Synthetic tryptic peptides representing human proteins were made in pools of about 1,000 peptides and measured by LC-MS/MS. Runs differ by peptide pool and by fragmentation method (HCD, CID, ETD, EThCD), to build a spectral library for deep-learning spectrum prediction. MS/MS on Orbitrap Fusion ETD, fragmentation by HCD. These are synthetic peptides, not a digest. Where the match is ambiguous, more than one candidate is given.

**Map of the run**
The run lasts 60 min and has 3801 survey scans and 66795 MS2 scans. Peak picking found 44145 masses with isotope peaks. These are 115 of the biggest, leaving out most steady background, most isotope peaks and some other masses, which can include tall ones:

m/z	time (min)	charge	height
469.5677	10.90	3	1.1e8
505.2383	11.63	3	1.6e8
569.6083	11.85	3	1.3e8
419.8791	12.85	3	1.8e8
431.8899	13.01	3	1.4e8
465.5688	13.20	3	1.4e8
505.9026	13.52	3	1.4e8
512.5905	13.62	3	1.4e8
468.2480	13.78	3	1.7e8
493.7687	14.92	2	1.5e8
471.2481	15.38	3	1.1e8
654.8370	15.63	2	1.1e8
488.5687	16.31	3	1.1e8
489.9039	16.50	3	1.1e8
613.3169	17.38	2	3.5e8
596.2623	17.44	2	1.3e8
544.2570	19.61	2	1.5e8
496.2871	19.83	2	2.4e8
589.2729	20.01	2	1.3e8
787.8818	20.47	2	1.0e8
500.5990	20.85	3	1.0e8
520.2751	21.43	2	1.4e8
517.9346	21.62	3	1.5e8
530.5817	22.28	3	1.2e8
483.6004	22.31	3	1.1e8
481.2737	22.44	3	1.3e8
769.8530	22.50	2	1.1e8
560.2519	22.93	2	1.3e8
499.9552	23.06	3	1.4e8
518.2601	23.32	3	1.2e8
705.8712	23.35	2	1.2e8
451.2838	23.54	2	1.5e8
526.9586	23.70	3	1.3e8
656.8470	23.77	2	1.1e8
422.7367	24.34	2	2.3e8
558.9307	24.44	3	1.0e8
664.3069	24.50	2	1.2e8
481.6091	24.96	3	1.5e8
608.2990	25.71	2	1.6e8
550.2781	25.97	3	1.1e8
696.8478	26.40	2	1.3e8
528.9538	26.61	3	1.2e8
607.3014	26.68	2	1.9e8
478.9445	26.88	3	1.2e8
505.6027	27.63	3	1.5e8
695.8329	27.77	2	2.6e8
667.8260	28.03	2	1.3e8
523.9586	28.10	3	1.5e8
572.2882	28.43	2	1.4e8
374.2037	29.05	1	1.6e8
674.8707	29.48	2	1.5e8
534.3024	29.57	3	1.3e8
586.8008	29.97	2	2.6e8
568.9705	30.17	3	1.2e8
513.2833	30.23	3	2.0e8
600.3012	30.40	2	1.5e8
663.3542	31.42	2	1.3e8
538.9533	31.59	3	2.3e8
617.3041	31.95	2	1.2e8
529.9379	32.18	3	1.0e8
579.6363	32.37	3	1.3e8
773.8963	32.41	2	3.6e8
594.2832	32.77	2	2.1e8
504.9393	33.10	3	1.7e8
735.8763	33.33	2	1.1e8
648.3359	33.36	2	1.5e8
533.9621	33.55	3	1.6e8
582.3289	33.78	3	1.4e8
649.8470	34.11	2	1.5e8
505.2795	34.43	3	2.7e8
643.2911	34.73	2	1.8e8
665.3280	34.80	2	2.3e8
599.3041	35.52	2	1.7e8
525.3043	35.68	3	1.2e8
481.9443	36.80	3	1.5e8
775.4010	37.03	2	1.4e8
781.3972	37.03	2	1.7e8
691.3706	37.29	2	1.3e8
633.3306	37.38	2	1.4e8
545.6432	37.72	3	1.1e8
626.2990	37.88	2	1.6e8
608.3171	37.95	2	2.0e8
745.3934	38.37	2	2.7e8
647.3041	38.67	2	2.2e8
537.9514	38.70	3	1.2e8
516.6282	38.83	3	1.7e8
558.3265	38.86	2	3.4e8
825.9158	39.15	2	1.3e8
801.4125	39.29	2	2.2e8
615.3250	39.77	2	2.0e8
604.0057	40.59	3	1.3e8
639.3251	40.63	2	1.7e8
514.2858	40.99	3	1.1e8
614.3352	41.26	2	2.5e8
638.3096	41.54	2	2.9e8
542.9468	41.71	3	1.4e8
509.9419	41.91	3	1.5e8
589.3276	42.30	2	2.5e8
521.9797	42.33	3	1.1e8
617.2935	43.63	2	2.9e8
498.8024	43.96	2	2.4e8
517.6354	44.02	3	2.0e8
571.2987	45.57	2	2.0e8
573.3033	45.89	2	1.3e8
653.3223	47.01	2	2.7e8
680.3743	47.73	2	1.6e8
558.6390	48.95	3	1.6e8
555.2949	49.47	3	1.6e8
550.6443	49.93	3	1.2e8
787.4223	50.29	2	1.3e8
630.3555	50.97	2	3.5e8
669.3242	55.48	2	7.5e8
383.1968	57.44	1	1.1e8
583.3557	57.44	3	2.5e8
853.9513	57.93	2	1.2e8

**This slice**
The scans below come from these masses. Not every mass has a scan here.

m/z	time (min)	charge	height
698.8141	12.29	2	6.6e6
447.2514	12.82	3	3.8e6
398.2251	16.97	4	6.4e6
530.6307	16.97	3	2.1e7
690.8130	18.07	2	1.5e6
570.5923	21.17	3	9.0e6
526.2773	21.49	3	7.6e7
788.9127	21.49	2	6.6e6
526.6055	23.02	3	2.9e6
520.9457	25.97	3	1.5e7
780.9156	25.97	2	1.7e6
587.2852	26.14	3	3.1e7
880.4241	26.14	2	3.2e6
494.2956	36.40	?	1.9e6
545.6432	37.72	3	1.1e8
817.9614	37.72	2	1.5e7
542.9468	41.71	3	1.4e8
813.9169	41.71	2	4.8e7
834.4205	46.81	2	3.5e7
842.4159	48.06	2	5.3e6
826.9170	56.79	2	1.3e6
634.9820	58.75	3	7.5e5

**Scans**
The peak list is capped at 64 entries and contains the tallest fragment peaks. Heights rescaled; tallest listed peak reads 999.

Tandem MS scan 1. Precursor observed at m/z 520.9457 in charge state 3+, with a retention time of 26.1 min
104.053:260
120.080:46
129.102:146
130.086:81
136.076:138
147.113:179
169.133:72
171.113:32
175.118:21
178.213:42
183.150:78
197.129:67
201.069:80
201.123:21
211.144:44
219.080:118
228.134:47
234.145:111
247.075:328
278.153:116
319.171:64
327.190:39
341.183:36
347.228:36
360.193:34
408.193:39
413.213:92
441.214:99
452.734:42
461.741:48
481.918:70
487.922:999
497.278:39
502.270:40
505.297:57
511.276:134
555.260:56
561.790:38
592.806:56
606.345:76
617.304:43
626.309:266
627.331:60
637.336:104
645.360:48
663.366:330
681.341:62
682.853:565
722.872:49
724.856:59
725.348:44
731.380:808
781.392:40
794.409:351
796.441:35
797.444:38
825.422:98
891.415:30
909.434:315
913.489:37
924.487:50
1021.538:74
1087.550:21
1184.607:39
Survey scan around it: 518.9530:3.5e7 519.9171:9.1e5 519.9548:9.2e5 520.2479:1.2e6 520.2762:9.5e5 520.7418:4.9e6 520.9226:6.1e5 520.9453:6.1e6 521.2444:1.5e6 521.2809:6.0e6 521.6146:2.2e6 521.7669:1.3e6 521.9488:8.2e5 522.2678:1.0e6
First choice: VPLERNAGSPVYMK
Conf.: 0.99
Fragment annotation:
- 104.05: imm(M)
- 129.10: y1-18
- 130.09: y1-17
- 136.08: imm(Y)
- 147.11: y1
- 169.13: a2
- 183.15: int(PL-28)
- 197.13: b2
- 211.14: int(PL)
- 278.15: y2
- 319.17: y5^2
- 341.18: int(GSPV)
- 360.19: int(PVY)
- 441.21: y3
- 487.92: y13^3
- 502.27: b10-18^2
- 511.28: b10^2
- 561.79: y10^2
- 617.30: y11-18^2
- 626.31: y11^2
- 637.34: y5
- 682.85: y12^2
- 722.87: y13-17^2
- 731.38: y13^2
- 781.39: y7
- 924.49: b9
- 1021.54: b10

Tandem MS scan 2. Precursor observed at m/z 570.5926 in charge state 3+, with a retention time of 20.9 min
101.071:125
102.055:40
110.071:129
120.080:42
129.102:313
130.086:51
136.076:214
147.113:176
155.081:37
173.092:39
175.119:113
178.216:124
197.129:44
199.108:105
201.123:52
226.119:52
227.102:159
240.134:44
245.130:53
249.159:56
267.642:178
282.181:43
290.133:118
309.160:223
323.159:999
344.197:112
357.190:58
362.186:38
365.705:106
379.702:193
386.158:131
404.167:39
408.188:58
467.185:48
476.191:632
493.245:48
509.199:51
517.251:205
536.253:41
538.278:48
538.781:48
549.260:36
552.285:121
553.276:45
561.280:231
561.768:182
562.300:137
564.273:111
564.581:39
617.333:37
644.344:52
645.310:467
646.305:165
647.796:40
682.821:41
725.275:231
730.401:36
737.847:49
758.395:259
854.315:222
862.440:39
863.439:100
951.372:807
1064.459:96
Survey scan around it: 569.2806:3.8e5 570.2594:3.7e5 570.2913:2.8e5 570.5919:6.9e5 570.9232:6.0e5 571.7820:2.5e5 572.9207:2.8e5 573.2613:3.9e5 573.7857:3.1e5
First choice: HEHLQLPESEC(cam)SDK as its M+1 isotope
Conf.: 0.99
Fragment annotation:
- 101.07: imm(Q)
- 102.06: imm(E)
- 110.07: imm(H)
- 129.10: y1-18
- 130.09: y1-17
- 147.11: y1
- 199.11: int(PE-28)
- 227.10: int(PE)
- 323.16: b5^2
- 379.70: b6^2
- 386.16: b3-18
- 404.17: b3
- 467.19: y8-18^2
- 476.19: y8^2
- 509.20: y4
- 517.25: b4
- 564.58: prec-17^3
- 645.31: b5
- 646.31: b5 M+1
- 725.28: y6
- 730.40: a6
- 758.40: b6
- 854.32: y7
- 951.37: y8
- 1064.46: y9

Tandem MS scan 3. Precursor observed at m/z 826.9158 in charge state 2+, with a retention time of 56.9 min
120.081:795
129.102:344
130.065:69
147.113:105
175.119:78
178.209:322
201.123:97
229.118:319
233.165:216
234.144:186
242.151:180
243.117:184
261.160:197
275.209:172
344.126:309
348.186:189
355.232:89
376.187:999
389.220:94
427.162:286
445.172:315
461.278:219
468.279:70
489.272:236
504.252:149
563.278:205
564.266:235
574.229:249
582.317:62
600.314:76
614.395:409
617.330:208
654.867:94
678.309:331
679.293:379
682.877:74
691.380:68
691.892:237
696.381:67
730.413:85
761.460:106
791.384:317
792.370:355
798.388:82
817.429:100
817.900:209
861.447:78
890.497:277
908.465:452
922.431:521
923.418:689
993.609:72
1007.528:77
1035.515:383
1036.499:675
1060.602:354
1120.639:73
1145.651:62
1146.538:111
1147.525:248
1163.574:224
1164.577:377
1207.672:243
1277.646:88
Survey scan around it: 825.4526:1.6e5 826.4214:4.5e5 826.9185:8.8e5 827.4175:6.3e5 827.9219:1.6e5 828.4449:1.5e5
First choice: LDFLQLMIDSQ(deam)NSK
Conf.: 0.75
Alternatives: LDFLQLMIDSQN(deam)SK [0.20]
Same sequence; the site is what is uncertain.
Fragment annotation, taking the likeliest candidate:
- 120.08: imm(F)
- 129.10: y1-18
- 147.11: y1
- 201.12: a2
- 229.12: b2
- 233.17: int(FL-28)
- 234.14: y2
- 242.15: int(LQ)
- 261.16: int(FL)
- 348.19: y3
- 355.23: int(LQL)
- 376.19: b3
- 389.22: int(FLQ)
- 461.28: a4
- 489.27: b4
- 504.25: int(DFLQ)
- 564.27: y5
- 600.31: b5-17
- 617.33: b5
- 679.29: y6
- 730.41: b6
- 792.37: y7
- 817.90: prec-18^2
- 861.45: b7
- 923.42: y8
- 1036.50: y9
- 1146.54: y10-18
- 1147.53: y10-17
- 1164.58: y10
- 1277.65: y11

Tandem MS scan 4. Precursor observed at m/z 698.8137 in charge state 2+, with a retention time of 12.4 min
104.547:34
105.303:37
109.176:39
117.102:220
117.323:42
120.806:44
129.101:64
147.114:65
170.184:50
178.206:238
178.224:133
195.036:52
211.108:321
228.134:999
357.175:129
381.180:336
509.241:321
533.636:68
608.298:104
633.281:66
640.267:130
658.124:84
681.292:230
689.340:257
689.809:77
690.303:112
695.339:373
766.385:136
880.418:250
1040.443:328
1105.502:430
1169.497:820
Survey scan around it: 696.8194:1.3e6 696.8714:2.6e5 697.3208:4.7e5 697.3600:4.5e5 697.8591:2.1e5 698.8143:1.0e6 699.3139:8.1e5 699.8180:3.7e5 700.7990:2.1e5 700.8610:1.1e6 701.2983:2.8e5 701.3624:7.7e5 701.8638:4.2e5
First choice: VQEC(cam)NASVQSM(ox)K
Conf.: 0.99
Fragment annotation:
- 129.10: y1-18
- 147.11: y1
- 211.11: b2-17
- 228.13: b2
- 357.18: b3
- 381.18: y3
- 509.24: y4
- 608.30: y5
- 640.27: y11-18^2
- 689.81: prec-18^2
- 690.30: prec-17^2
- 695.34: y6
- 766.39: y7
- 880.42: y8
- 1040.44: y9
- 1105.50: y10-64
- 1169.50: y10

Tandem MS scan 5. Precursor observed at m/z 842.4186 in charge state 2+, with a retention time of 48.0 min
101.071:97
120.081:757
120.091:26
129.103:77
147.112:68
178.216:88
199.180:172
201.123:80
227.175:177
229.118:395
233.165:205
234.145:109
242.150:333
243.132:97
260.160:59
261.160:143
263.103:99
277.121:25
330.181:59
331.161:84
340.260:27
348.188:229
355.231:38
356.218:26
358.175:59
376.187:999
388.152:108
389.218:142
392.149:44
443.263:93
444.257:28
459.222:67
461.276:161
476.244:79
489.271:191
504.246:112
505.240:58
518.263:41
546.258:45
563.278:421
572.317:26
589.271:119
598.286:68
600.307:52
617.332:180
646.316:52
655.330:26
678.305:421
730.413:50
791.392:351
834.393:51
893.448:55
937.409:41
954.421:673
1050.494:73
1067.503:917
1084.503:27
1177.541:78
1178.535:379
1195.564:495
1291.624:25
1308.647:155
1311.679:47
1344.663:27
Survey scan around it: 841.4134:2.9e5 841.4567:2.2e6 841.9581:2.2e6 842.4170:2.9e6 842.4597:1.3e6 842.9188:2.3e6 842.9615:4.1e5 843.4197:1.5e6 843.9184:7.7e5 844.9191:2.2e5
First choice: LDFLQLM(diox)IDSQNSK
Conf.: 0.90
Fragment annotation:
- 101.07: imm(Q)
- 120.08: imm(F)
- 129.10: y1-18
- 147.11: y1
- 201.12: a2
- 229.12: b2
- 233.17: int(FL-28)
- 234.15: y2
- 242.15: int(LQ)
- 261.16: int(FL)
- 263.10: int(DF)
- 277.12: int(LM(diox))
- 330.18: y3-18
- 331.16: y3-17
- 348.19: y3
- 355.23: int(LQL)
- 358.18: b3-18
- 376.19: b3
- 389.22: int(FLQ)
- 392.15: int(M(diox)ID)
- 459.22: y4-17
- 461.28: a4
- 476.24: y4
- 489.27: b4
- 504.25: int(DFLQ)
- 505.24: int(LM(diox)ID)
- 518.26: int(LQLM(diox))
- 563.28: y5
- 598.29: y10^2
- 600.31: b5-17
- 617.33: b5
- 646.32: y11-17^2
- 678.31: y6
- 730.41: b6
- 791.39: y7
- 893.45: b7
- 954.42: y8
- 1067.50: y9
- 1178.54: y10-17
- 1195.56: y10
- 1291.62: y11-17
- 1308.65: y11

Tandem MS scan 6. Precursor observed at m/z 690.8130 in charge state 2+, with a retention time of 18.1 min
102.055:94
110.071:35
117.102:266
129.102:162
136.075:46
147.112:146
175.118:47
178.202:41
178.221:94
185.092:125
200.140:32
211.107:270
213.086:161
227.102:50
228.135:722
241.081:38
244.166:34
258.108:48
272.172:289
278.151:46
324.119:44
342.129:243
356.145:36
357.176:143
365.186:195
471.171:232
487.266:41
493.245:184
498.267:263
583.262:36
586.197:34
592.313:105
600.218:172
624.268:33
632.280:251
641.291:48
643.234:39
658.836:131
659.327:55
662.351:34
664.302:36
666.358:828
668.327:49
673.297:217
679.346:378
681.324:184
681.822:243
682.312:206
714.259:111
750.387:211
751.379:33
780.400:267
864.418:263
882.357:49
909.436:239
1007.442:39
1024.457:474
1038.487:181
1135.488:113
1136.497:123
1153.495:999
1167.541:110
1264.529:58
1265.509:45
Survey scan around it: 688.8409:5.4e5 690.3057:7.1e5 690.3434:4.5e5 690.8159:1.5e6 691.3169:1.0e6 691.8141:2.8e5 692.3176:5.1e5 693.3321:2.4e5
Against scan 4, this peptide measures about 16.00 Da lighter. Recurring here: scan 4's b2, b3 and y1. Moved by the same mass: scan 4's y3 to 365.19, y4 to 493.25, y6 to 679.35, y7 to 750.39, y8 to 864.42.
First choice: VQEC(cam)NASVQSMK
Conf.: 0.90
Fragment annotation:
- 102.06: imm(E)
- 129.10: y1-18
- 147.11: y1
- 200.14: a2
- 211.11: b2-17
- 228.14: b2
- 258.11: int(QE)
- 278.15: y2
- 357.18: b3
- 365.19: y3
- 493.25: y4
- 592.31: y5
- 632.28: y11-18^2
- 641.29: y11^2
- 679.35: y6
- 681.82: prec-18^2
- 682.31: prec-17^2
- 750.39: y7
- 751.38: y7 M+1
- 864.42: y8
- 1007.44: y9-17
- 1024.46: y9
- 1135.49: y10-18
- 1136.50: y10-18 M+1
- 1153.50: y10
- 1264.53: y11-17

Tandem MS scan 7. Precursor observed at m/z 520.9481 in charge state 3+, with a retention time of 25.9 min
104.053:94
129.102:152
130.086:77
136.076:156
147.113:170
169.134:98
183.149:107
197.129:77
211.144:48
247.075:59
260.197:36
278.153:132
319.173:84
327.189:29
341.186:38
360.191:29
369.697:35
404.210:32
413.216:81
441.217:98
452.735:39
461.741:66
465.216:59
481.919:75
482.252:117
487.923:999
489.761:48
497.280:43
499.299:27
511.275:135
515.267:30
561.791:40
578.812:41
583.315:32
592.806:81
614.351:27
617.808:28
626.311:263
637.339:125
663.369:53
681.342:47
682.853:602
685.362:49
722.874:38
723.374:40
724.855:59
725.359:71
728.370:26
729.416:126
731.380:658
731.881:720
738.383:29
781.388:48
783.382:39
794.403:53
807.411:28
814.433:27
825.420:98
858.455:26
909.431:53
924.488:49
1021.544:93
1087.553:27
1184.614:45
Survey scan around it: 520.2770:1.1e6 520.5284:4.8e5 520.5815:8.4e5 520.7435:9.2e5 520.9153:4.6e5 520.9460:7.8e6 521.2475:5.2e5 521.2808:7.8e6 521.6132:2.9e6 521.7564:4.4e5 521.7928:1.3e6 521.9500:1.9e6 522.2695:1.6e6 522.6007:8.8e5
Same precursor as scan 1 and at about the same time. Shared peaks include scan 1's y5, y5^2, y7, y10^2, y11^2, y12^2, y13^2 and y13^3.
First choice: VPLERNAGSPVYMK
Conf.: 0.99
Fragment annotation:
- 104.05: imm(M)
- 129.10: y1-18
- 130.09: y1-17
- 136.08: imm(Y)
- 147.11: y1
- 169.13: a2
- 183.15: int(PL-28)
- 197.13: b2
- 211.14: int(PL)
- 278.15: y2
- 319.17: y5^2
- 341.19: int(GSPV)
- 360.19: int(PVY)
- 441.22: y3
- 487.92: y13^3
- 511.28: b10^2
- 515.27: prec-17^3
- 561.79: y10^2
- 626.31: y11^2
- 637.34: y5
- 682.85: y12^2
- 722.87: y13-17^2
- 723.37: y13-17^2 M+1
- 731.38: y13^2
- 731.88: y13^2 M+1
- 781.39: y7
- 924.49: b9
- 1021.54: b10

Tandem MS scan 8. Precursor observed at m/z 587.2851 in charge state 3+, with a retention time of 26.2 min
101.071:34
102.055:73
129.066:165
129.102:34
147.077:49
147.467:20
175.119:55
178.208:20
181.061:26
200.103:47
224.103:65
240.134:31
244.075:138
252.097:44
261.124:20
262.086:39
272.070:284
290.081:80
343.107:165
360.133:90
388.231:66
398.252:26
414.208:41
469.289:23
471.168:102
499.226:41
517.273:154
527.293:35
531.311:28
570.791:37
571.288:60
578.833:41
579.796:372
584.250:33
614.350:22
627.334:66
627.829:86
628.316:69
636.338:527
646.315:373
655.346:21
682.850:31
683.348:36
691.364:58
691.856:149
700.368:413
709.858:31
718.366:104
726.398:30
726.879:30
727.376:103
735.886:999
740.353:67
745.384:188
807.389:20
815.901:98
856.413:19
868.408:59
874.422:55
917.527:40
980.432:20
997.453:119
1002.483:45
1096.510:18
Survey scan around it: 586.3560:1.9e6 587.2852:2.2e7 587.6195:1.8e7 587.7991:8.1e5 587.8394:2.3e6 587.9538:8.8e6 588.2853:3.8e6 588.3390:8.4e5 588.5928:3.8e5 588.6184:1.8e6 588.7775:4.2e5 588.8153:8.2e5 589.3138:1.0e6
First choice: EC(cam)AQLRQEVEENVR
Conf.: 0.99
Fragment annotation:
- 101.07: imm(Q)
- 102.06: a1
- 175.12: y1
- 200.10: int(AQ)
- 262.09: a2
- 272.07: b2-18
- 290.08: b2
- 343.11: b3-18
- 360.13: int(C(cam)AQ)
- 388.23: y3
- 398.25: int(QLR)
- 414.21: int(RQE)
- 469.29: int(AQLR)
- 471.17: b4-18
- 499.23: b8-18^2
- 517.27: y4
- 527.29: int(LRQE)
- 570.79: y9-18^2
- 571.29: y9-17^2
- 579.80: y9^2
- 584.25: b5-18
- 627.33: y10-18^2
- 627.83: y10-17^2
- 636.34: y10^2
- 646.32: y5
- 691.36: y11-18^2
- 691.86: y11-17^2
- 700.37: y11^2
- 726.88: y12-18^2
- 727.38: y6-18
- 735.89: y12^2
- 740.35: b6-18
- 745.38: y6
- 807.39: y13-17^2
- 815.90: y13^2
- 856.41: y7-18
- 868.41: b7-18
- 874.42: y7
- 997.45: b8-18
- 1002.48: y8

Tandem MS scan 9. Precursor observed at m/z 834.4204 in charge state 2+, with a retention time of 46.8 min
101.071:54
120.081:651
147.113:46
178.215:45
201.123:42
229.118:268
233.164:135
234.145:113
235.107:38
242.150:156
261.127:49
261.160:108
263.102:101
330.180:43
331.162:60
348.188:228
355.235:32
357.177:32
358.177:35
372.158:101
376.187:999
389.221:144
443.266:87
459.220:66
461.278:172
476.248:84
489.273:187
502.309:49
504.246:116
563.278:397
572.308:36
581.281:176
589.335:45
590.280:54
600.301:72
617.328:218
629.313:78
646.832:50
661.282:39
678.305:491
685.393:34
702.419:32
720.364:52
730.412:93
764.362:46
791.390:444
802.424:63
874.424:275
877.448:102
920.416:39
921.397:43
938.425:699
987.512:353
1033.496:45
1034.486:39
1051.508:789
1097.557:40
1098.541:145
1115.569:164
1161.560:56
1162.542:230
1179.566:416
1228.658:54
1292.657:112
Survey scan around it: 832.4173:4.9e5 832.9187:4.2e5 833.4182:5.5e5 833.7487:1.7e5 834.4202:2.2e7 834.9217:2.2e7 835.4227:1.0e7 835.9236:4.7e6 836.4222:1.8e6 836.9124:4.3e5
Relative to scan 5, the neutral mass is about 16.00 Da lighter. Recurring here: that scan's b6, y1, y2, y3, y4, y5, y6 and y7. Moved by the same mass: scan 5's b7 to 877.45, y8 to 938.43, y9 to 1051.51, y10 to 1179.57, y11 to 1292.66.
First choice: LDFLQLM(ox)IDSQNSK
Conf.: 0.99
Fragment annotation:
- 101.07: imm(Q)
- 120.08: imm(F)
- 147.11: y1
- 201.12: a2
- 229.12: b2
- 233.16: int(FL-28)
- 234.15: y2
- 235.11: int(DF-28)
- 242.15: int(LQ)
- 261.13: int(LM(ox))
- 261.16: int(FL)
- 263.10: int(DF)
- 330.18: y3-18
- 331.16: y3-17
- 348.19: y3
- 355.24: int(LQL)
- 358.18: b3-18
- 376.19: b3
- 389.22: int(FLQ)
- 459.22: y4-17
- 461.28: a4
- 476.25: y4
- 489.27: b4
- 502.31: int(FLQL)
- 504.25: int(DFLQ)
- 563.28: y5
- 581.28: y10-18^2
- 589.34: a5
- 600.30: b5-17
- 617.33: b5
- 646.83: y11^2
- 661.28: y6-17
- 678.31: y6
- 702.42: a6
- 720.36: y12^2
- 730.41: b6
- 791.39: y7
- 802.42: prec-64^2
- 874.42: y8-64
- 877.45: b7
- 920.42: y8-18
- 921.40: y8-17
- 938.43: y8
- 987.51: y9-64
- 1033.50: y9-18
- 1034.49: y9-17
- 1051.51: y9
- 1115.57: y10-64
- 1161.56: y10-18
- 1162.54: y10-17
- 1179.57: y10
- 1228.66: y11-64
- 1292.66: y11

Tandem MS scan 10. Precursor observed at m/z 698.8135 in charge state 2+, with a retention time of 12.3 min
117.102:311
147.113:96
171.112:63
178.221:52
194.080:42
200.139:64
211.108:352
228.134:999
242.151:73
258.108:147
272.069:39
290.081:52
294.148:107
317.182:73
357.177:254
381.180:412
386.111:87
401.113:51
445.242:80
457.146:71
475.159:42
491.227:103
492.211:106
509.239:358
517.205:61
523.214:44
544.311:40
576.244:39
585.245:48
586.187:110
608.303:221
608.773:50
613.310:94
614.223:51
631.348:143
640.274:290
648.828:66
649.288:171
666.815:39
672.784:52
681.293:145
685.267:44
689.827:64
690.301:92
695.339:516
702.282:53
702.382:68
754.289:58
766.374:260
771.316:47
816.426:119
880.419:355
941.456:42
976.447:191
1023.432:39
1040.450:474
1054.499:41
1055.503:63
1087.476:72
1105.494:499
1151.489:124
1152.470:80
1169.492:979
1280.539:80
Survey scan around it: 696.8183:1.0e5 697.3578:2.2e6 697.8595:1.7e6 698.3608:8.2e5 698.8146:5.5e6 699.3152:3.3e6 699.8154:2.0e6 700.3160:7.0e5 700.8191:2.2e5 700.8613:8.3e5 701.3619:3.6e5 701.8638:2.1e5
The same precursor as scan 4 and at about the same time. Recurring here: scan 4's y3, y4, y5, y6, y7, y8, y9 and y10.
First choice: VQEC(cam)NASVQSM(ox)K
Conf.: 0.99
Fragment annotation:
- 147.11: y1
- 200.14: a2
- 211.11: b2-17
- 228.13: b2
- 258.11: int(QE)
- 272.07: int(EC(cam)-18)
- 290.08: int(EC(cam))
- 294.15: y2
- 317.18: y3-64
- 357.18: b3
- 381.18: y3
- 445.24: y4-64
- 475.16: int(EC(cam)NA)
- 491.23: y4-18
- 492.21: y4-17
- 509.24: y4
- 517.21: b4
- 544.31: y5-64
- 576.24: y10-18^2
- 585.25: y10^2
- 608.30: y5
- 614.22: b5-17
- 631.35: y6-64
- 640.27: y11-18^2
- 666.82: prec-64^2
- 685.27: b6-17
- 690.30: prec-17^2
- 695.34: y6
- 702.28: b6
- 702.38: y7-64
- 766.37: y7
- 771.32: b7-18
- 816.43: y8-64
- 880.42: y8
- 976.45: y9-64
- 1023.43: y9-17
- 1040.45: y9
- 1105.49: y10-64
- 1151.49: y10-18
- 1152.47: y10-17
- 1169.49: y10

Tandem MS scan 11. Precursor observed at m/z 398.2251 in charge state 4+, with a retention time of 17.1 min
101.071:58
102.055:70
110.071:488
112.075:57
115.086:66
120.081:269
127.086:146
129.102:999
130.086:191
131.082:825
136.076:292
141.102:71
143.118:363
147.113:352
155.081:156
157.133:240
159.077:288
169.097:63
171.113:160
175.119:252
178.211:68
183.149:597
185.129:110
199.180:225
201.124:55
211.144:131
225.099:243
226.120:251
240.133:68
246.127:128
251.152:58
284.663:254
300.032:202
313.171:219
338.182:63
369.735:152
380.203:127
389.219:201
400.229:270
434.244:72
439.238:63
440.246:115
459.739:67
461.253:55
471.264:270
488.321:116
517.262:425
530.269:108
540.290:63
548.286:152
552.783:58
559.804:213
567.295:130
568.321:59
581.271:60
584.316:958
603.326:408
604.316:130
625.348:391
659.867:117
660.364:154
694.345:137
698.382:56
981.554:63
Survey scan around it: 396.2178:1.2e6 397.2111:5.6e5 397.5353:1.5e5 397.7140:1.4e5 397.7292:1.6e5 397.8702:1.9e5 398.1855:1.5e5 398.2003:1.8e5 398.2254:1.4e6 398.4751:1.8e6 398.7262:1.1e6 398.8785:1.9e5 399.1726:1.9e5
First choice: SALLSHQDIHNKVK
Conf.: 0.99
Fragment annotation:
- 101.07: imm(Q)
- 110.07: imm(H)
- 129.10: y1-18
- 130.09: y1-17
- 131.08: a2
- 147.11: y1
- 159.08: b2
- 338.18: int(LSH)
- 369.74: y6^2
- 380.20: int(HNK)
- 440.25: y11^3
- 488.32: y4
- 559.80: y9^2
- 603.33: y10^2
- 659.87: y11^2
- 660.36: y11^2 M+1
- 981.55: y8

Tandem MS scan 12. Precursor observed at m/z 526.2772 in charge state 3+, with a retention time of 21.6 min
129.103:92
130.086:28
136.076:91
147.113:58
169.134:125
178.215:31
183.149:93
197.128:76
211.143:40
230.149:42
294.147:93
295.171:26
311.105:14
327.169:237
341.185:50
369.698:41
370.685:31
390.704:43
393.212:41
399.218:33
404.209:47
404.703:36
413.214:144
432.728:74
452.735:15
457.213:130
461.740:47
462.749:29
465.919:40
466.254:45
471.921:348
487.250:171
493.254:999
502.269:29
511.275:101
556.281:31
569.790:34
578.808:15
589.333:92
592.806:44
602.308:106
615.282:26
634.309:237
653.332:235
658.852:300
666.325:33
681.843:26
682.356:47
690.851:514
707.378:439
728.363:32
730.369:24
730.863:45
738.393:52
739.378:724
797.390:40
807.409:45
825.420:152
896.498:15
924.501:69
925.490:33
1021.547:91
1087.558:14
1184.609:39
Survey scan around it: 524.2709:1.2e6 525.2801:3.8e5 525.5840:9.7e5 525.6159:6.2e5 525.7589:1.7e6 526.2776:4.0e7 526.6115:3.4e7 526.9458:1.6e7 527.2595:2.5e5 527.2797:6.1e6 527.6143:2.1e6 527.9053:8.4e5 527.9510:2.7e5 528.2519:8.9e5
Against scan 7, this peptide measures about 15.99 Da heavier. Recurring here: scan 7's b2, b9, b10, b10^2 and y1. Moved by the same mass, divided by the ion's charge: scan 7's y2 to 294.15, y3 to 457.21, y5 to 653.33, y5^2 to 327.17, y7 to 797.39.
First choice: VPLERNAGSPVYM(ox)K
Conf.: 0.99
Fragment annotation:
- 129.10: y1-18
- 130.09: y1-17
- 136.08: imm(Y)
- 147.11: y1
- 169.13: a2
- 183.15: int(PL-28)
- 197.13: b2
- 211.14: int(PL)
- 230.15: y2-64
- 294.15: y2
- 295.17: y5-64^2
- 311.11: int(YM(ox))
- 327.17: y5^2
- 341.19: int(GSPV)
- 370.69: y6^2
- 393.21: y3-64
- 457.21: y3
- 462.75: b9^2
- 493.25: y13^3
- 502.27: b10-18^2
- 511.28: b10^2
- 556.28: y4
- 569.79: y10^2
- 589.33: y5-64
- 602.31: y11-64^2
- 634.31: y11^2
- 653.33: y5
- 658.85: y12-64^2
- 681.84: y12-18^2
- 690.85: y12^2
- 707.38: y13-64^2
- 730.37: y13-18^2
- 730.86: y13-17^2
- 739.38: y13^2
- 797.39: y7
- 896.50: a9
- 924.50: b9
- 925.49: b9 M+1
- 1021.55: b10

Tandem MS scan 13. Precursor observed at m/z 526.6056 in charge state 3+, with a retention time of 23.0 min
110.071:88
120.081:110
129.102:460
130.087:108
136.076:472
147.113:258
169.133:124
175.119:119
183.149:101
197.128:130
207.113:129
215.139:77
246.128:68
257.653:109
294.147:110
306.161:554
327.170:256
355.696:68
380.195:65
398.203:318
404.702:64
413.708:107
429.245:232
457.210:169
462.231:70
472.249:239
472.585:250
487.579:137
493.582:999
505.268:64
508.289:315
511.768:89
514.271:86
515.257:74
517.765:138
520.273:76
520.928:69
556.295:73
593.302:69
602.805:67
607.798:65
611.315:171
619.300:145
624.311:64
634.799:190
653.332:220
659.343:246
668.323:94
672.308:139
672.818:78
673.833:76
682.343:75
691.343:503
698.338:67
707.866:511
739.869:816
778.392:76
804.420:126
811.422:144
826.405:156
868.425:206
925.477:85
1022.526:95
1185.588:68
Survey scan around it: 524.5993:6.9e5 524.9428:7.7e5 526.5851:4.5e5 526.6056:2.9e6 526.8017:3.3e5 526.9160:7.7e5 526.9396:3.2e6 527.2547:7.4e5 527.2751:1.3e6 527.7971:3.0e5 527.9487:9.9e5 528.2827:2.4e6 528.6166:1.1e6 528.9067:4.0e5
Compared with scan 12, the neutral mass is about 0.99 Da heavier. Recurring here: scan 12's b2, y1, y2, y3, y5 and y5^2. Moved by the same mass, divided by the ion's charge: that scan's b9 to 925.48, b10 to 1022.53, b10^2 to 511.77, y11^2 to 634.80, y12^2 to 691.34.
First choice: VPLERN(deam)AGSPVYM(ox)K
Conf.: 0.95
Fragment annotation:
- 129.10: y1-18
- 130.09: y1-17
- 136.08: imm(Y)
- 147.11: y1
- 169.13: a2
- 197.13: b2
- 294.15: y2
- 327.17: y5^2
- 355.70: b6^2
- 457.21: y3
- 493.58: y13^3
- 505.27: prec-64^3
- 511.77: b10^2
- 520.93: prec-17^3
- 602.81: y11-64^2
- 611.32: int(PLERN(deam))
- 634.80: y11^2
- 653.33: y5
- 659.34: y12-64^2
- 682.34: y12-18^2
- 691.34: y12^2
- 707.87: y13-64^2
- 739.87: y13^2
- 804.42: y8-64
- 868.43: y8
- 925.48: b9
- 1022.53: b10

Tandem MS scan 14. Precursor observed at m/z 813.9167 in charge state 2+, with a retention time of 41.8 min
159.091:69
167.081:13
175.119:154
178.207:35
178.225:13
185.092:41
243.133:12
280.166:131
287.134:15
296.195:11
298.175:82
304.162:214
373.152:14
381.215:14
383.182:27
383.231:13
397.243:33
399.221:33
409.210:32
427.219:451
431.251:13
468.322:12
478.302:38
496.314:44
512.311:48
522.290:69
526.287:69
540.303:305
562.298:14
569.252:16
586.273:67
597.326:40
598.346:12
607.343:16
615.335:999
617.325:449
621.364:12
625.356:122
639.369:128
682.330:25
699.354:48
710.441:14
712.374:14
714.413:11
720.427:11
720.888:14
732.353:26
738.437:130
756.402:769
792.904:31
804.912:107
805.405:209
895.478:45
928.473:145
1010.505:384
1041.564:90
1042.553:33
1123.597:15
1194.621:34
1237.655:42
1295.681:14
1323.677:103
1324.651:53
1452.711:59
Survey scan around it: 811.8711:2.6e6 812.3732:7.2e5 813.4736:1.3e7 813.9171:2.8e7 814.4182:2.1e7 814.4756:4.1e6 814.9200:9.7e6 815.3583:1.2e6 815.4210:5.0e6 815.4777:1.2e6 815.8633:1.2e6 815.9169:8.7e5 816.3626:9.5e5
First choice: DAWGRLPVDLAEER
Conf.: 0.99
Fragment annotation:
- 159.09: imm(W)
- 175.12: y1
- 287.13: y2-17
- 304.16: y2
- 373.15: b3
- 399.22: int(VDLA)
- 562.30: b10^2
- 569.25: b5-17
- 586.27: b5
- 617.33: y5
- 682.33: b6-17
- 699.35: b6
- 712.37: y12-17^2
- 720.89: y12^2
- 732.35: y6
- 756.40: y13^2
- 804.91: prec-18^2
- 805.41: prec-17^2
- 895.48: b8
- 928.47: y8
- 1010.51: b9
- 1041.56: y9
- 1042.55: y9 M+1
- 1123.60: b10
- 1194.62: b11
- 1237.66: y11-17
- 1295.68: a12
- 1323.68: b12
- 1452.71: b13

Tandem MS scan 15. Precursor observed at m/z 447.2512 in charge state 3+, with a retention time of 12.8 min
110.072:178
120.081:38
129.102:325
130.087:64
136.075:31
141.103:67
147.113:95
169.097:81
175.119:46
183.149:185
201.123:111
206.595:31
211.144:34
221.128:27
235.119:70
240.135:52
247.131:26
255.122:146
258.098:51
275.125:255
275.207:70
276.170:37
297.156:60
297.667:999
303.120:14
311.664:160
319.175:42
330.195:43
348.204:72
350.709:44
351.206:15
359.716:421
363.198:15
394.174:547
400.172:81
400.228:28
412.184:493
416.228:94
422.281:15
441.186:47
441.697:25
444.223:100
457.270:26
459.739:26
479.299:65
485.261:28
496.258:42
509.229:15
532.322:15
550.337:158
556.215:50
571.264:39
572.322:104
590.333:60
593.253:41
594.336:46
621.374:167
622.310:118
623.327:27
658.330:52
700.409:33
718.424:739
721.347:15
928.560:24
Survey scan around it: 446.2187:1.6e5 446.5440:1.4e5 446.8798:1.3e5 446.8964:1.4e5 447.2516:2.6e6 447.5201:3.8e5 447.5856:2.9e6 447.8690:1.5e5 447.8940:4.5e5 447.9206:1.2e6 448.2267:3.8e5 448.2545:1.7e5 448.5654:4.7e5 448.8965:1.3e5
First choice: HHHPLPAAGFKK
Conf.: 0.99
Fragment annotation:
- 110.07: imm(H)
- 120.08: imm(F)
- 129.10: y1-18
- 130.09: y1-17
- 141.10: int(PA-28)
- 147.11: y1
- 169.10: int(PA)
- 183.15: int(PL-28)
- 206.60: b3^2
- 211.14: int(PL)
- 235.12: int(HP)
- 240.14: int(PAA)
- 247.13: a2
- 255.12: b4^2
- 275.13: b2
- 275.21: y2
- 276.17: int(FK)
- 297.16: int(PAAG)
- 311.66: b5^2
- 348.20: int(HPL)
- 351.21: y7-17^2
- 359.72: y7^2
- 394.17: b3-18
- 412.18: b3
- 422.28: y3
- 444.22: int(PAAGF)
- 459.74: b9^2
- 479.30: y4
- 485.26: int(HHPL)
- 550.34: y5
- 572.32: int(PAAGFK)
- 621.37: y6
- 718.42: y7
- 928.56: y9

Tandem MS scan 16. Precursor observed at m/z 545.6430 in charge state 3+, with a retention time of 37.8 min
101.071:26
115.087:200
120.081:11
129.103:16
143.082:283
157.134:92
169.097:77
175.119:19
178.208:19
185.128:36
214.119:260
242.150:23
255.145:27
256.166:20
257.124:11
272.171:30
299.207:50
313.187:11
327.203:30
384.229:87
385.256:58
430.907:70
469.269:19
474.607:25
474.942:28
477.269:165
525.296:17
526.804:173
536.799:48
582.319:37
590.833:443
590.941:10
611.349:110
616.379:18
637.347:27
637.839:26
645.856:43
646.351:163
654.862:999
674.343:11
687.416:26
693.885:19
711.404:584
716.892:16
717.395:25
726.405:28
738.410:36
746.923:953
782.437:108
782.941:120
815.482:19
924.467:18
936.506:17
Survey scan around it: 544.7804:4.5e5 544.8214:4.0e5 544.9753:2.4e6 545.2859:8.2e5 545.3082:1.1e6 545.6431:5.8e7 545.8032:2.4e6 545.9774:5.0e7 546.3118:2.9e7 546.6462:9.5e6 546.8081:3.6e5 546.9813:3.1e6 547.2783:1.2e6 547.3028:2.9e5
First choice: AAALQQVWRPEIPR
Conf.: 0.99
Fragment annotation:
- 101.07: imm(Q)
- 115.09: a2
- 143.08: b2
- 157.13: int(AL-28)
- 175.12: y1
- 185.13: int(AL)
- 214.12: b3
- 242.15: int(LQ)
- 255.15: y2-17
- 256.17: int(AAL)
- 257.12: int(QQ)
- 272.17: y2
- 299.21: a4
- 313.19: int(ALQ)
- 327.20: b4
- 384.23: y6^2
- 385.26: y3
- 474.61: y11^3
- 474.94: y11^3 M+1
- 477.27: y7^2
- 526.80: y8^2
- 582.32: y9-17^2
- 590.83: y9^2
- 611.35: y5
- 645.86: y10-18^2
- 646.35: y10-17^2
- 654.86: y10^2
- 711.40: y11^2
- 738.41: y12-17^2
- 746.92: y12^2
- 782.44: y13^2
- 782.94: y13^2 M+1
- 936.51: y7-17

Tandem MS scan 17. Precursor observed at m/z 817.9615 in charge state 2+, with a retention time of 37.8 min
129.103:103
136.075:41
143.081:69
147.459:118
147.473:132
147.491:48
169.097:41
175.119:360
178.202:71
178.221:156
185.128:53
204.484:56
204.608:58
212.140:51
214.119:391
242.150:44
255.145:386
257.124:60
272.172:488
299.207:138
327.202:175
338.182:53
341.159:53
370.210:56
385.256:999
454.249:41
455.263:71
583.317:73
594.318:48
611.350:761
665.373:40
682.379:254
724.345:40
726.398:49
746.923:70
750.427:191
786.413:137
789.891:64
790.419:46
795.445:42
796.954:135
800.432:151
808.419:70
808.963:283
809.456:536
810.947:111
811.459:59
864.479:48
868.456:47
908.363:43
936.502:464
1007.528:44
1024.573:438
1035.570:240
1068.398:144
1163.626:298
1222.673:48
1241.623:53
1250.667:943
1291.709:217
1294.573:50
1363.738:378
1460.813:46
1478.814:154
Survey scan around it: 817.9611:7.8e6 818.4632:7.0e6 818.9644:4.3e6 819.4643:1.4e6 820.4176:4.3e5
Same neutral mass as scan 16, at another charge and at about the same time. Shared peaks include scan 16's b2, b3, b4, y1, y2, y3, y5 and y12^2.
First choice: AAALQQVWRPEIPR
Conf.: 0.99
Fragment annotation:
- 143.08: b2
- 175.12: y1
- 185.13: int(AL)
- 214.12: b3
- 242.15: int(LQ)
- 255.15: y2-17
- 257.12: int(QQ)
- 272.17: y2
- 299.21: a4
- 327.20: b4
- 370.21: int(LQQ)
- 385.26: y3
- 455.26: b5
- 583.32: b6
- 594.32: y5-17
- 611.35: y5
- 665.37: b7-17
- 682.38: b7
- 746.92: y12^2
- 750.43: y6-17
- 808.96: prec-18^2
- 809.46: prec-17^2
- 868.46: b8
- 936.50: y7-17
- 1007.53: b9-17
- 1024.57: b9
- 1035.57: y8-17
- 1163.63: y9-17
- 1222.67: a11
- 1250.67: b11
- 1291.71: y10-17
- 1363.74: b12
- 1460.81: b13

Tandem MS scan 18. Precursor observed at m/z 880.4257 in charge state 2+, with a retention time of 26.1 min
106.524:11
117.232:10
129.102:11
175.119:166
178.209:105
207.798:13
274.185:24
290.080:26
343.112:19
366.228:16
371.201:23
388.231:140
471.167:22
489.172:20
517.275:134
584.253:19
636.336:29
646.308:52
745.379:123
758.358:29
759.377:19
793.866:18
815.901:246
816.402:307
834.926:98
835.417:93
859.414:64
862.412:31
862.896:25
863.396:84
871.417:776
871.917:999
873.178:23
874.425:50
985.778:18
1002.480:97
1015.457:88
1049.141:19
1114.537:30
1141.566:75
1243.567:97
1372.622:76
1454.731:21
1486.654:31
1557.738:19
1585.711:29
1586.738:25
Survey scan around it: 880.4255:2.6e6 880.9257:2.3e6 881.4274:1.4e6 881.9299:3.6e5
Same neutral mass as scan 8, at another charge and at about the same time. The peaks in common include scan 8's y3, y4, y5, y6, y7, y8, y10^2 and y13^2.
First choice: EC(cam)AQLRQEVEENVR
Conf.: 0.99
Fragment annotation:
- 175.12: y1
- 274.19: y2
- 290.08: b2
- 343.11: b3-18
- 371.20: y3-17
- 388.23: y3
- 471.17: b4-18
- 489.17: b4
- 517.28: y4
- 584.25: b5-18
- 636.34: y10^2
- 646.31: y5
- 745.38: y6
- 758.36: b6
- 815.90: y13^2
- 816.40: y13^2 M+1
- 871.42: prec-18^2
- 871.92: prec-17^2
- 874.43: y7
- 1002.48: y8
- 1015.46: b8
- 1114.54: b9
- 1141.57: y9-17
- 1243.57: b10
- 1372.62: b11
- 1486.65: b12
- 1557.74: a13
- 1585.71: b13
- 1586.74: b13 M+1

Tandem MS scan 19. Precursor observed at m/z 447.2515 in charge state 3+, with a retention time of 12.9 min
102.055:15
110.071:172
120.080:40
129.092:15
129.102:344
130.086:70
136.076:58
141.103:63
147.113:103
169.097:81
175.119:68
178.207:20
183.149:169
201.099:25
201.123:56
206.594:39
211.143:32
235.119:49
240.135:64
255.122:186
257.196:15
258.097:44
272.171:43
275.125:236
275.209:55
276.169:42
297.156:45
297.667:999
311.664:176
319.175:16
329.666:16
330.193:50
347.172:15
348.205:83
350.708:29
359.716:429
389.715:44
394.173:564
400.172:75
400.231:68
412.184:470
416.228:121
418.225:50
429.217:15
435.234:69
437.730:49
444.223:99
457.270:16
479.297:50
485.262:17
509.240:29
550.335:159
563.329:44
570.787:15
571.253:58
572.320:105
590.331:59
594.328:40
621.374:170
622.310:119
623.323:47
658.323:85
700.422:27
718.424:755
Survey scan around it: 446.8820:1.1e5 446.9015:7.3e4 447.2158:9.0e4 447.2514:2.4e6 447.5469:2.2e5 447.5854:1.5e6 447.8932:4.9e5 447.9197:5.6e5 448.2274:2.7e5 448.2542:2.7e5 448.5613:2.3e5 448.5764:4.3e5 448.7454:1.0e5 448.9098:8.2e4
The same precursor as scan 15 and at about the same time. The peaks in common include that scan's b5^2, y1, y2, y4, y5, y6, y7 and y7^2.
First choice: HHHPLPAAGFKK
Conf.: 0.99
Fragment annotation:
- 110.07: imm(H)
- 120.08: imm(F)
- 129.10: y1-18
- 130.09: y1-17
- 141.10: int(PA-28)
- 147.11: y1
- 169.10: int(PA)
- 183.15: int(PL-28)
- 206.59: b3^2
- 211.14: int(PL)
- 235.12: int(HP)
- 240.14: int(PAA)
- 255.12: b4^2
- 257.20: y2-18
- 275.13: b2
- 275.21: y2
- 276.17: int(FK)
- 297.16: int(PAAG)
- 311.66: b5^2
- 347.17: int(AAGF)
- 348.21: int(HPL)
- 359.72: y7^2
- 394.17: b3-18
- 412.18: b3
- 444.22: int(PAAGF)
- 479.30: y4
- 485.26: int(HHPL)
- 509.24: b4
- 550.34: y5
- 572.32: int(PAAGFK)
- 621.37: y6
- 718.42: y7

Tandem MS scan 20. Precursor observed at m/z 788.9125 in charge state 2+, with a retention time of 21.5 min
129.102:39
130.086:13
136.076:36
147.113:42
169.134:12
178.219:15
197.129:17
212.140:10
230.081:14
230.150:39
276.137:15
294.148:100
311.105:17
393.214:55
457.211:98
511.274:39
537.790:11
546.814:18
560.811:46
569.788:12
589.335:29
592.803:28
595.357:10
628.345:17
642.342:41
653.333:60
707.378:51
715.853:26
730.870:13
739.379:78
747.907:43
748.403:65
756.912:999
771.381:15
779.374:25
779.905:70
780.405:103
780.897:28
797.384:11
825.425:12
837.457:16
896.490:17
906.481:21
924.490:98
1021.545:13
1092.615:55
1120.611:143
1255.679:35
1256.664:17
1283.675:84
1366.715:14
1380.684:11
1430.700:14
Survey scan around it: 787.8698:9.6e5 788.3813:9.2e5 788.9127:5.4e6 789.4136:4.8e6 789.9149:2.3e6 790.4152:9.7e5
Same neutral mass as scan 12, at another charge and at about the same time. Recurring here: scan 12's b10^2, y1, y2, y3, y5, y7, y10^2 and y13^2.
First choice: VPLERNAGSPVYM(ox)K
Conf.: 0.99
Fragment annotation:
- 129.10: y1-18
- 130.09: y1-17
- 136.08: imm(Y)
- 147.11: y1
- 169.13: a2
- 197.13: b2
- 230.15: y2-64
- 276.14: y2-18
- 294.15: y2
- 311.11: int(YM(ox))
- 393.21: y3-64
- 457.21: y3
- 511.27: b10^2
- 537.79: y10-64^2
- 560.81: b11^2
- 569.79: y10^2
- 589.34: y5-64
- 595.36: b5
- 642.34: b12^2
- 653.33: y5
- 707.38: y13-64^2
- 715.85: b13^2
- 730.87: y13-17^2
- 739.38: y13^2
- 756.91: prec-64^2
- 779.37: y7-18
- 779.91: prec-18^2
- 780.41: prec-18^2 M+1
- 780.90: prec-18^2 M+2
- 797.38: y7
- 837.46: b8
- 896.49: a9
- 906.48: b9-18
- 924.49: b9
- 1021.55: b10
- 1092.62: a11
- 1120.61: b11
- 1255.68: a12
- 1256.66: a12 M+1
- 1283.68: b12
- 1366.72: b13-64
- 1380.68: y12
- 1430.70: b13

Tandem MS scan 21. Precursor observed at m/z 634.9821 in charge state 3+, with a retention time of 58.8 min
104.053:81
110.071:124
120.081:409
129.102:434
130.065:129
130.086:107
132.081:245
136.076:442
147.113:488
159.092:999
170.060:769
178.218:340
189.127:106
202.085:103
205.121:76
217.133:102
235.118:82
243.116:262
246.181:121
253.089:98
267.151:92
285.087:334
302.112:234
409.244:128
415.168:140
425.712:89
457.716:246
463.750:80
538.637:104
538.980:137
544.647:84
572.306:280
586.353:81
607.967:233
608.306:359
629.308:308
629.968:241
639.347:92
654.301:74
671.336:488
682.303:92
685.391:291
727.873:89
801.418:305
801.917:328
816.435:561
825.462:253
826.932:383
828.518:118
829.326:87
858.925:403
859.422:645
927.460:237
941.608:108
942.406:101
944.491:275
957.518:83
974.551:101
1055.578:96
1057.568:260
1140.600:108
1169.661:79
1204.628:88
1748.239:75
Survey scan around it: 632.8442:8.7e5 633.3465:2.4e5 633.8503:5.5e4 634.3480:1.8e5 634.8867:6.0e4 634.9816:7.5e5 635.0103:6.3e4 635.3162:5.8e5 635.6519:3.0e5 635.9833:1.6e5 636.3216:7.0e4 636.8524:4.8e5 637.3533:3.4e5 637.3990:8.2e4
First choice: WDFIHM(ox)IQMLYYVK
Conf.: 0.99
Fragment annotation:
- 104.05: imm(M)
- 110.07: imm(H)
- 120.08: imm(F)
- 129.10: y1-18
- 130.09: y1-17
- 136.08: imm(Y)
- 147.11: y1
- 159.09: imm(W)
- 205.12: y3^2
- 246.18: y2
- 302.11: b2
- 409.24: y3
- 572.31: y4
- 629.31: prec-17^3
- 639.35: y10-64^2
- 671.34: y10^2
- 685.39: y5
- 727.87: y11^2
- 801.42: y12^2
- 801.92: y12^2 M+1
- 816.44: y6
- 826.93: y13-64^2
- 858.93: y13^2
- 859.42: y13^2 M+1
- 927.46: y7-17
- 944.49: y7
- 1057.57: y8
- 1140.60: y9-64
- 1204.63: y9

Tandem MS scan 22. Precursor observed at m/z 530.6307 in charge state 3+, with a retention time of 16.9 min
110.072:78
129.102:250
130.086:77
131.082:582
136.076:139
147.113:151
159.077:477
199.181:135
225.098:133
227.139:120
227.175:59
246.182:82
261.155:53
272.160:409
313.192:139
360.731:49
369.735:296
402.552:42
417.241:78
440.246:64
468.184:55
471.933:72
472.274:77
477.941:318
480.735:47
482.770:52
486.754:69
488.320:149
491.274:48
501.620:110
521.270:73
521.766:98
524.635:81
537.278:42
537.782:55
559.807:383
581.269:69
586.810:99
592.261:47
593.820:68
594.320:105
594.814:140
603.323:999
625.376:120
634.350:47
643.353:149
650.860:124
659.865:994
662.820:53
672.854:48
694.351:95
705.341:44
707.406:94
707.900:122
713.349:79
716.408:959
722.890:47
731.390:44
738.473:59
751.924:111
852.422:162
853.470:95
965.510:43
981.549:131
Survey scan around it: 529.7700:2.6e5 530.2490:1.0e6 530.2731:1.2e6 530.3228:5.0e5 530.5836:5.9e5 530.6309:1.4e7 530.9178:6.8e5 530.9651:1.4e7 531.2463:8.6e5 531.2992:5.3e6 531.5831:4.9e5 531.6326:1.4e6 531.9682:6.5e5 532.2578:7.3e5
Same neutral mass as scan 11, in a different charge state and at about the same time. Shared peaks include scan 11's y1, y4, y6^2, y8, y9^2, y10^2, y11^2 and y11^3.
First choice: SALLSHQDIHNKVK
Conf.: 0.99
Fragment annotation:
- 110.07: imm(H)
- 129.10: y1-18
- 130.09: y1-17
- 131.08: a2
- 147.11: y1
- 159.08: b2
- 199.18: int(LL-28)
- 225.10: int(SH)
- 227.18: int(LL)
- 246.18: y2
- 272.16: b3
- 313.19: y5^2
- 369.74: y6^2
- 440.25: y11^3
- 468.18: int(SHQD)
- 472.27: b5
- 477.94: y12^3
- 482.77: y8-17^2
- 488.32: y4
- 491.27: y8^2
- 501.62: y13^3
- 559.81: y9^2
- 594.32: y10-18^2
- 594.81: y10-17^2
- 603.32: y10^2
- 625.38: y5
- 650.86: y11-18^2
- 659.87: y11^2
- 672.85: b12^2
- 707.41: y12-18^2
- 707.90: y12-17^2
- 716.41: y12^2
- 751.92: y13^2
- 852.42: b8
- 965.51: b9
- 981.55: y8

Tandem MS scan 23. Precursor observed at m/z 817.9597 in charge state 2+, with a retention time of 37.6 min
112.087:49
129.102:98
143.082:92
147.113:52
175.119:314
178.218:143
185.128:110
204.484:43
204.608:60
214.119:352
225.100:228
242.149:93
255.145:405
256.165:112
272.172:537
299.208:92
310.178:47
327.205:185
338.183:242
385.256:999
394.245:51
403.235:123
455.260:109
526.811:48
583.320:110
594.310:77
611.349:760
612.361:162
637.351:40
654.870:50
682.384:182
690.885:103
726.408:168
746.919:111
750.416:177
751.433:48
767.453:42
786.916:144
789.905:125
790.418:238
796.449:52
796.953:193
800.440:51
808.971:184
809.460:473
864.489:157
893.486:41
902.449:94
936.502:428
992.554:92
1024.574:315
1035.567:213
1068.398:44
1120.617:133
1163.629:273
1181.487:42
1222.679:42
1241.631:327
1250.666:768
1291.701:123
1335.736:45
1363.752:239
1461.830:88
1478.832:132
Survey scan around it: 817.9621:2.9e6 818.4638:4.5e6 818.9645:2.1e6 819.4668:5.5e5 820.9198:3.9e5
Same neutral mass as scan 16, in a different charge state and at about the same time. The peaks in common include that scan's b4, y1, y2, y3, y5, y8^2, y10^2 and y12^2.
First choice: AAALQQVWRPEIPR
Conf.: 0.99
Fragment annotation:
- 112.09: imm(R-17)
- 143.08: b2
- 175.12: y1
- 214.12: b3
- 242.15: int(LQ)
- 255.15: y2-17
- 272.17: y2
- 299.21: a4
- 327.21: b4
- 385.26: y3
- 455.26: b5
- 526.81: y8^2
- 583.32: b6
- 611.35: y5
- 612.36: y5 M+1
- 654.87: y10^2
- 682.38: b7
- 746.92: y12^2
- 767.45: y6
- 936.50: y7-17
- 1024.57: b9
- 1035.57: y8-17
- 1163.63: y9-17
- 1222.68: a11
- 1250.67: b11
- 1291.70: y10-17
- 1363.75: b12
Likely interfering peptide: AIAFLQQPRSLTYK, charge 2, m/z 818.47; its peaks: y1 147.11, b2 185.13, b3 256.17, y2 310.18, b4 403.24, y7 864.49, y8 992.55, y9 1120.62

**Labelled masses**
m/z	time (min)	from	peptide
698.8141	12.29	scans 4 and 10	VQEC(cam)NASVQSM(ox)K
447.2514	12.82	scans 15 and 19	HHHPLPAAGFKK
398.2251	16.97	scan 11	SALLSHQDIHNKVK
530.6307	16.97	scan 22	SALLSHQDIHNKVK
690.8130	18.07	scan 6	VQEC(cam)NASVQSMK
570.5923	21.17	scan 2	HEHLQLPESEC(cam)SDK as its M+1 isotope
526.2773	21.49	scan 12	VPLERNAGSPVYM(ox)K
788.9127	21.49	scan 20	VPLERNAGSPVYM(ox)K
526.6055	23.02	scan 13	VPLERN(deam)AGSPVYM(ox)K
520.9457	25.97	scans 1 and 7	VPLERNAGSPVYMK
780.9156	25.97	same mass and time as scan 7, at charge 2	VPLERNAGSPVYMK
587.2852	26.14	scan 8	EC(cam)AQLRQEVEENVR
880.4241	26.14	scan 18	EC(cam)AQLRQEVEENVR
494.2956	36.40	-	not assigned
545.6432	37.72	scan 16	AAALQQVWRPEIPR
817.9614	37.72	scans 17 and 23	AAALQQVWRPEIPR
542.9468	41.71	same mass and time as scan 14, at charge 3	DAWGRLPVDLAEER
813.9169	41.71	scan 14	DAWGRLPVDLAEER
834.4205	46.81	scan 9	LDFLQLM(ox)IDSQNSK
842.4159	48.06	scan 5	LDFLQLM(diox)IDSQNSK
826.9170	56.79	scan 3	LDFLQLMIDSQ(deam)NSK (site uncertain)
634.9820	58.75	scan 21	WDFIHM(ox)IQMLYYVK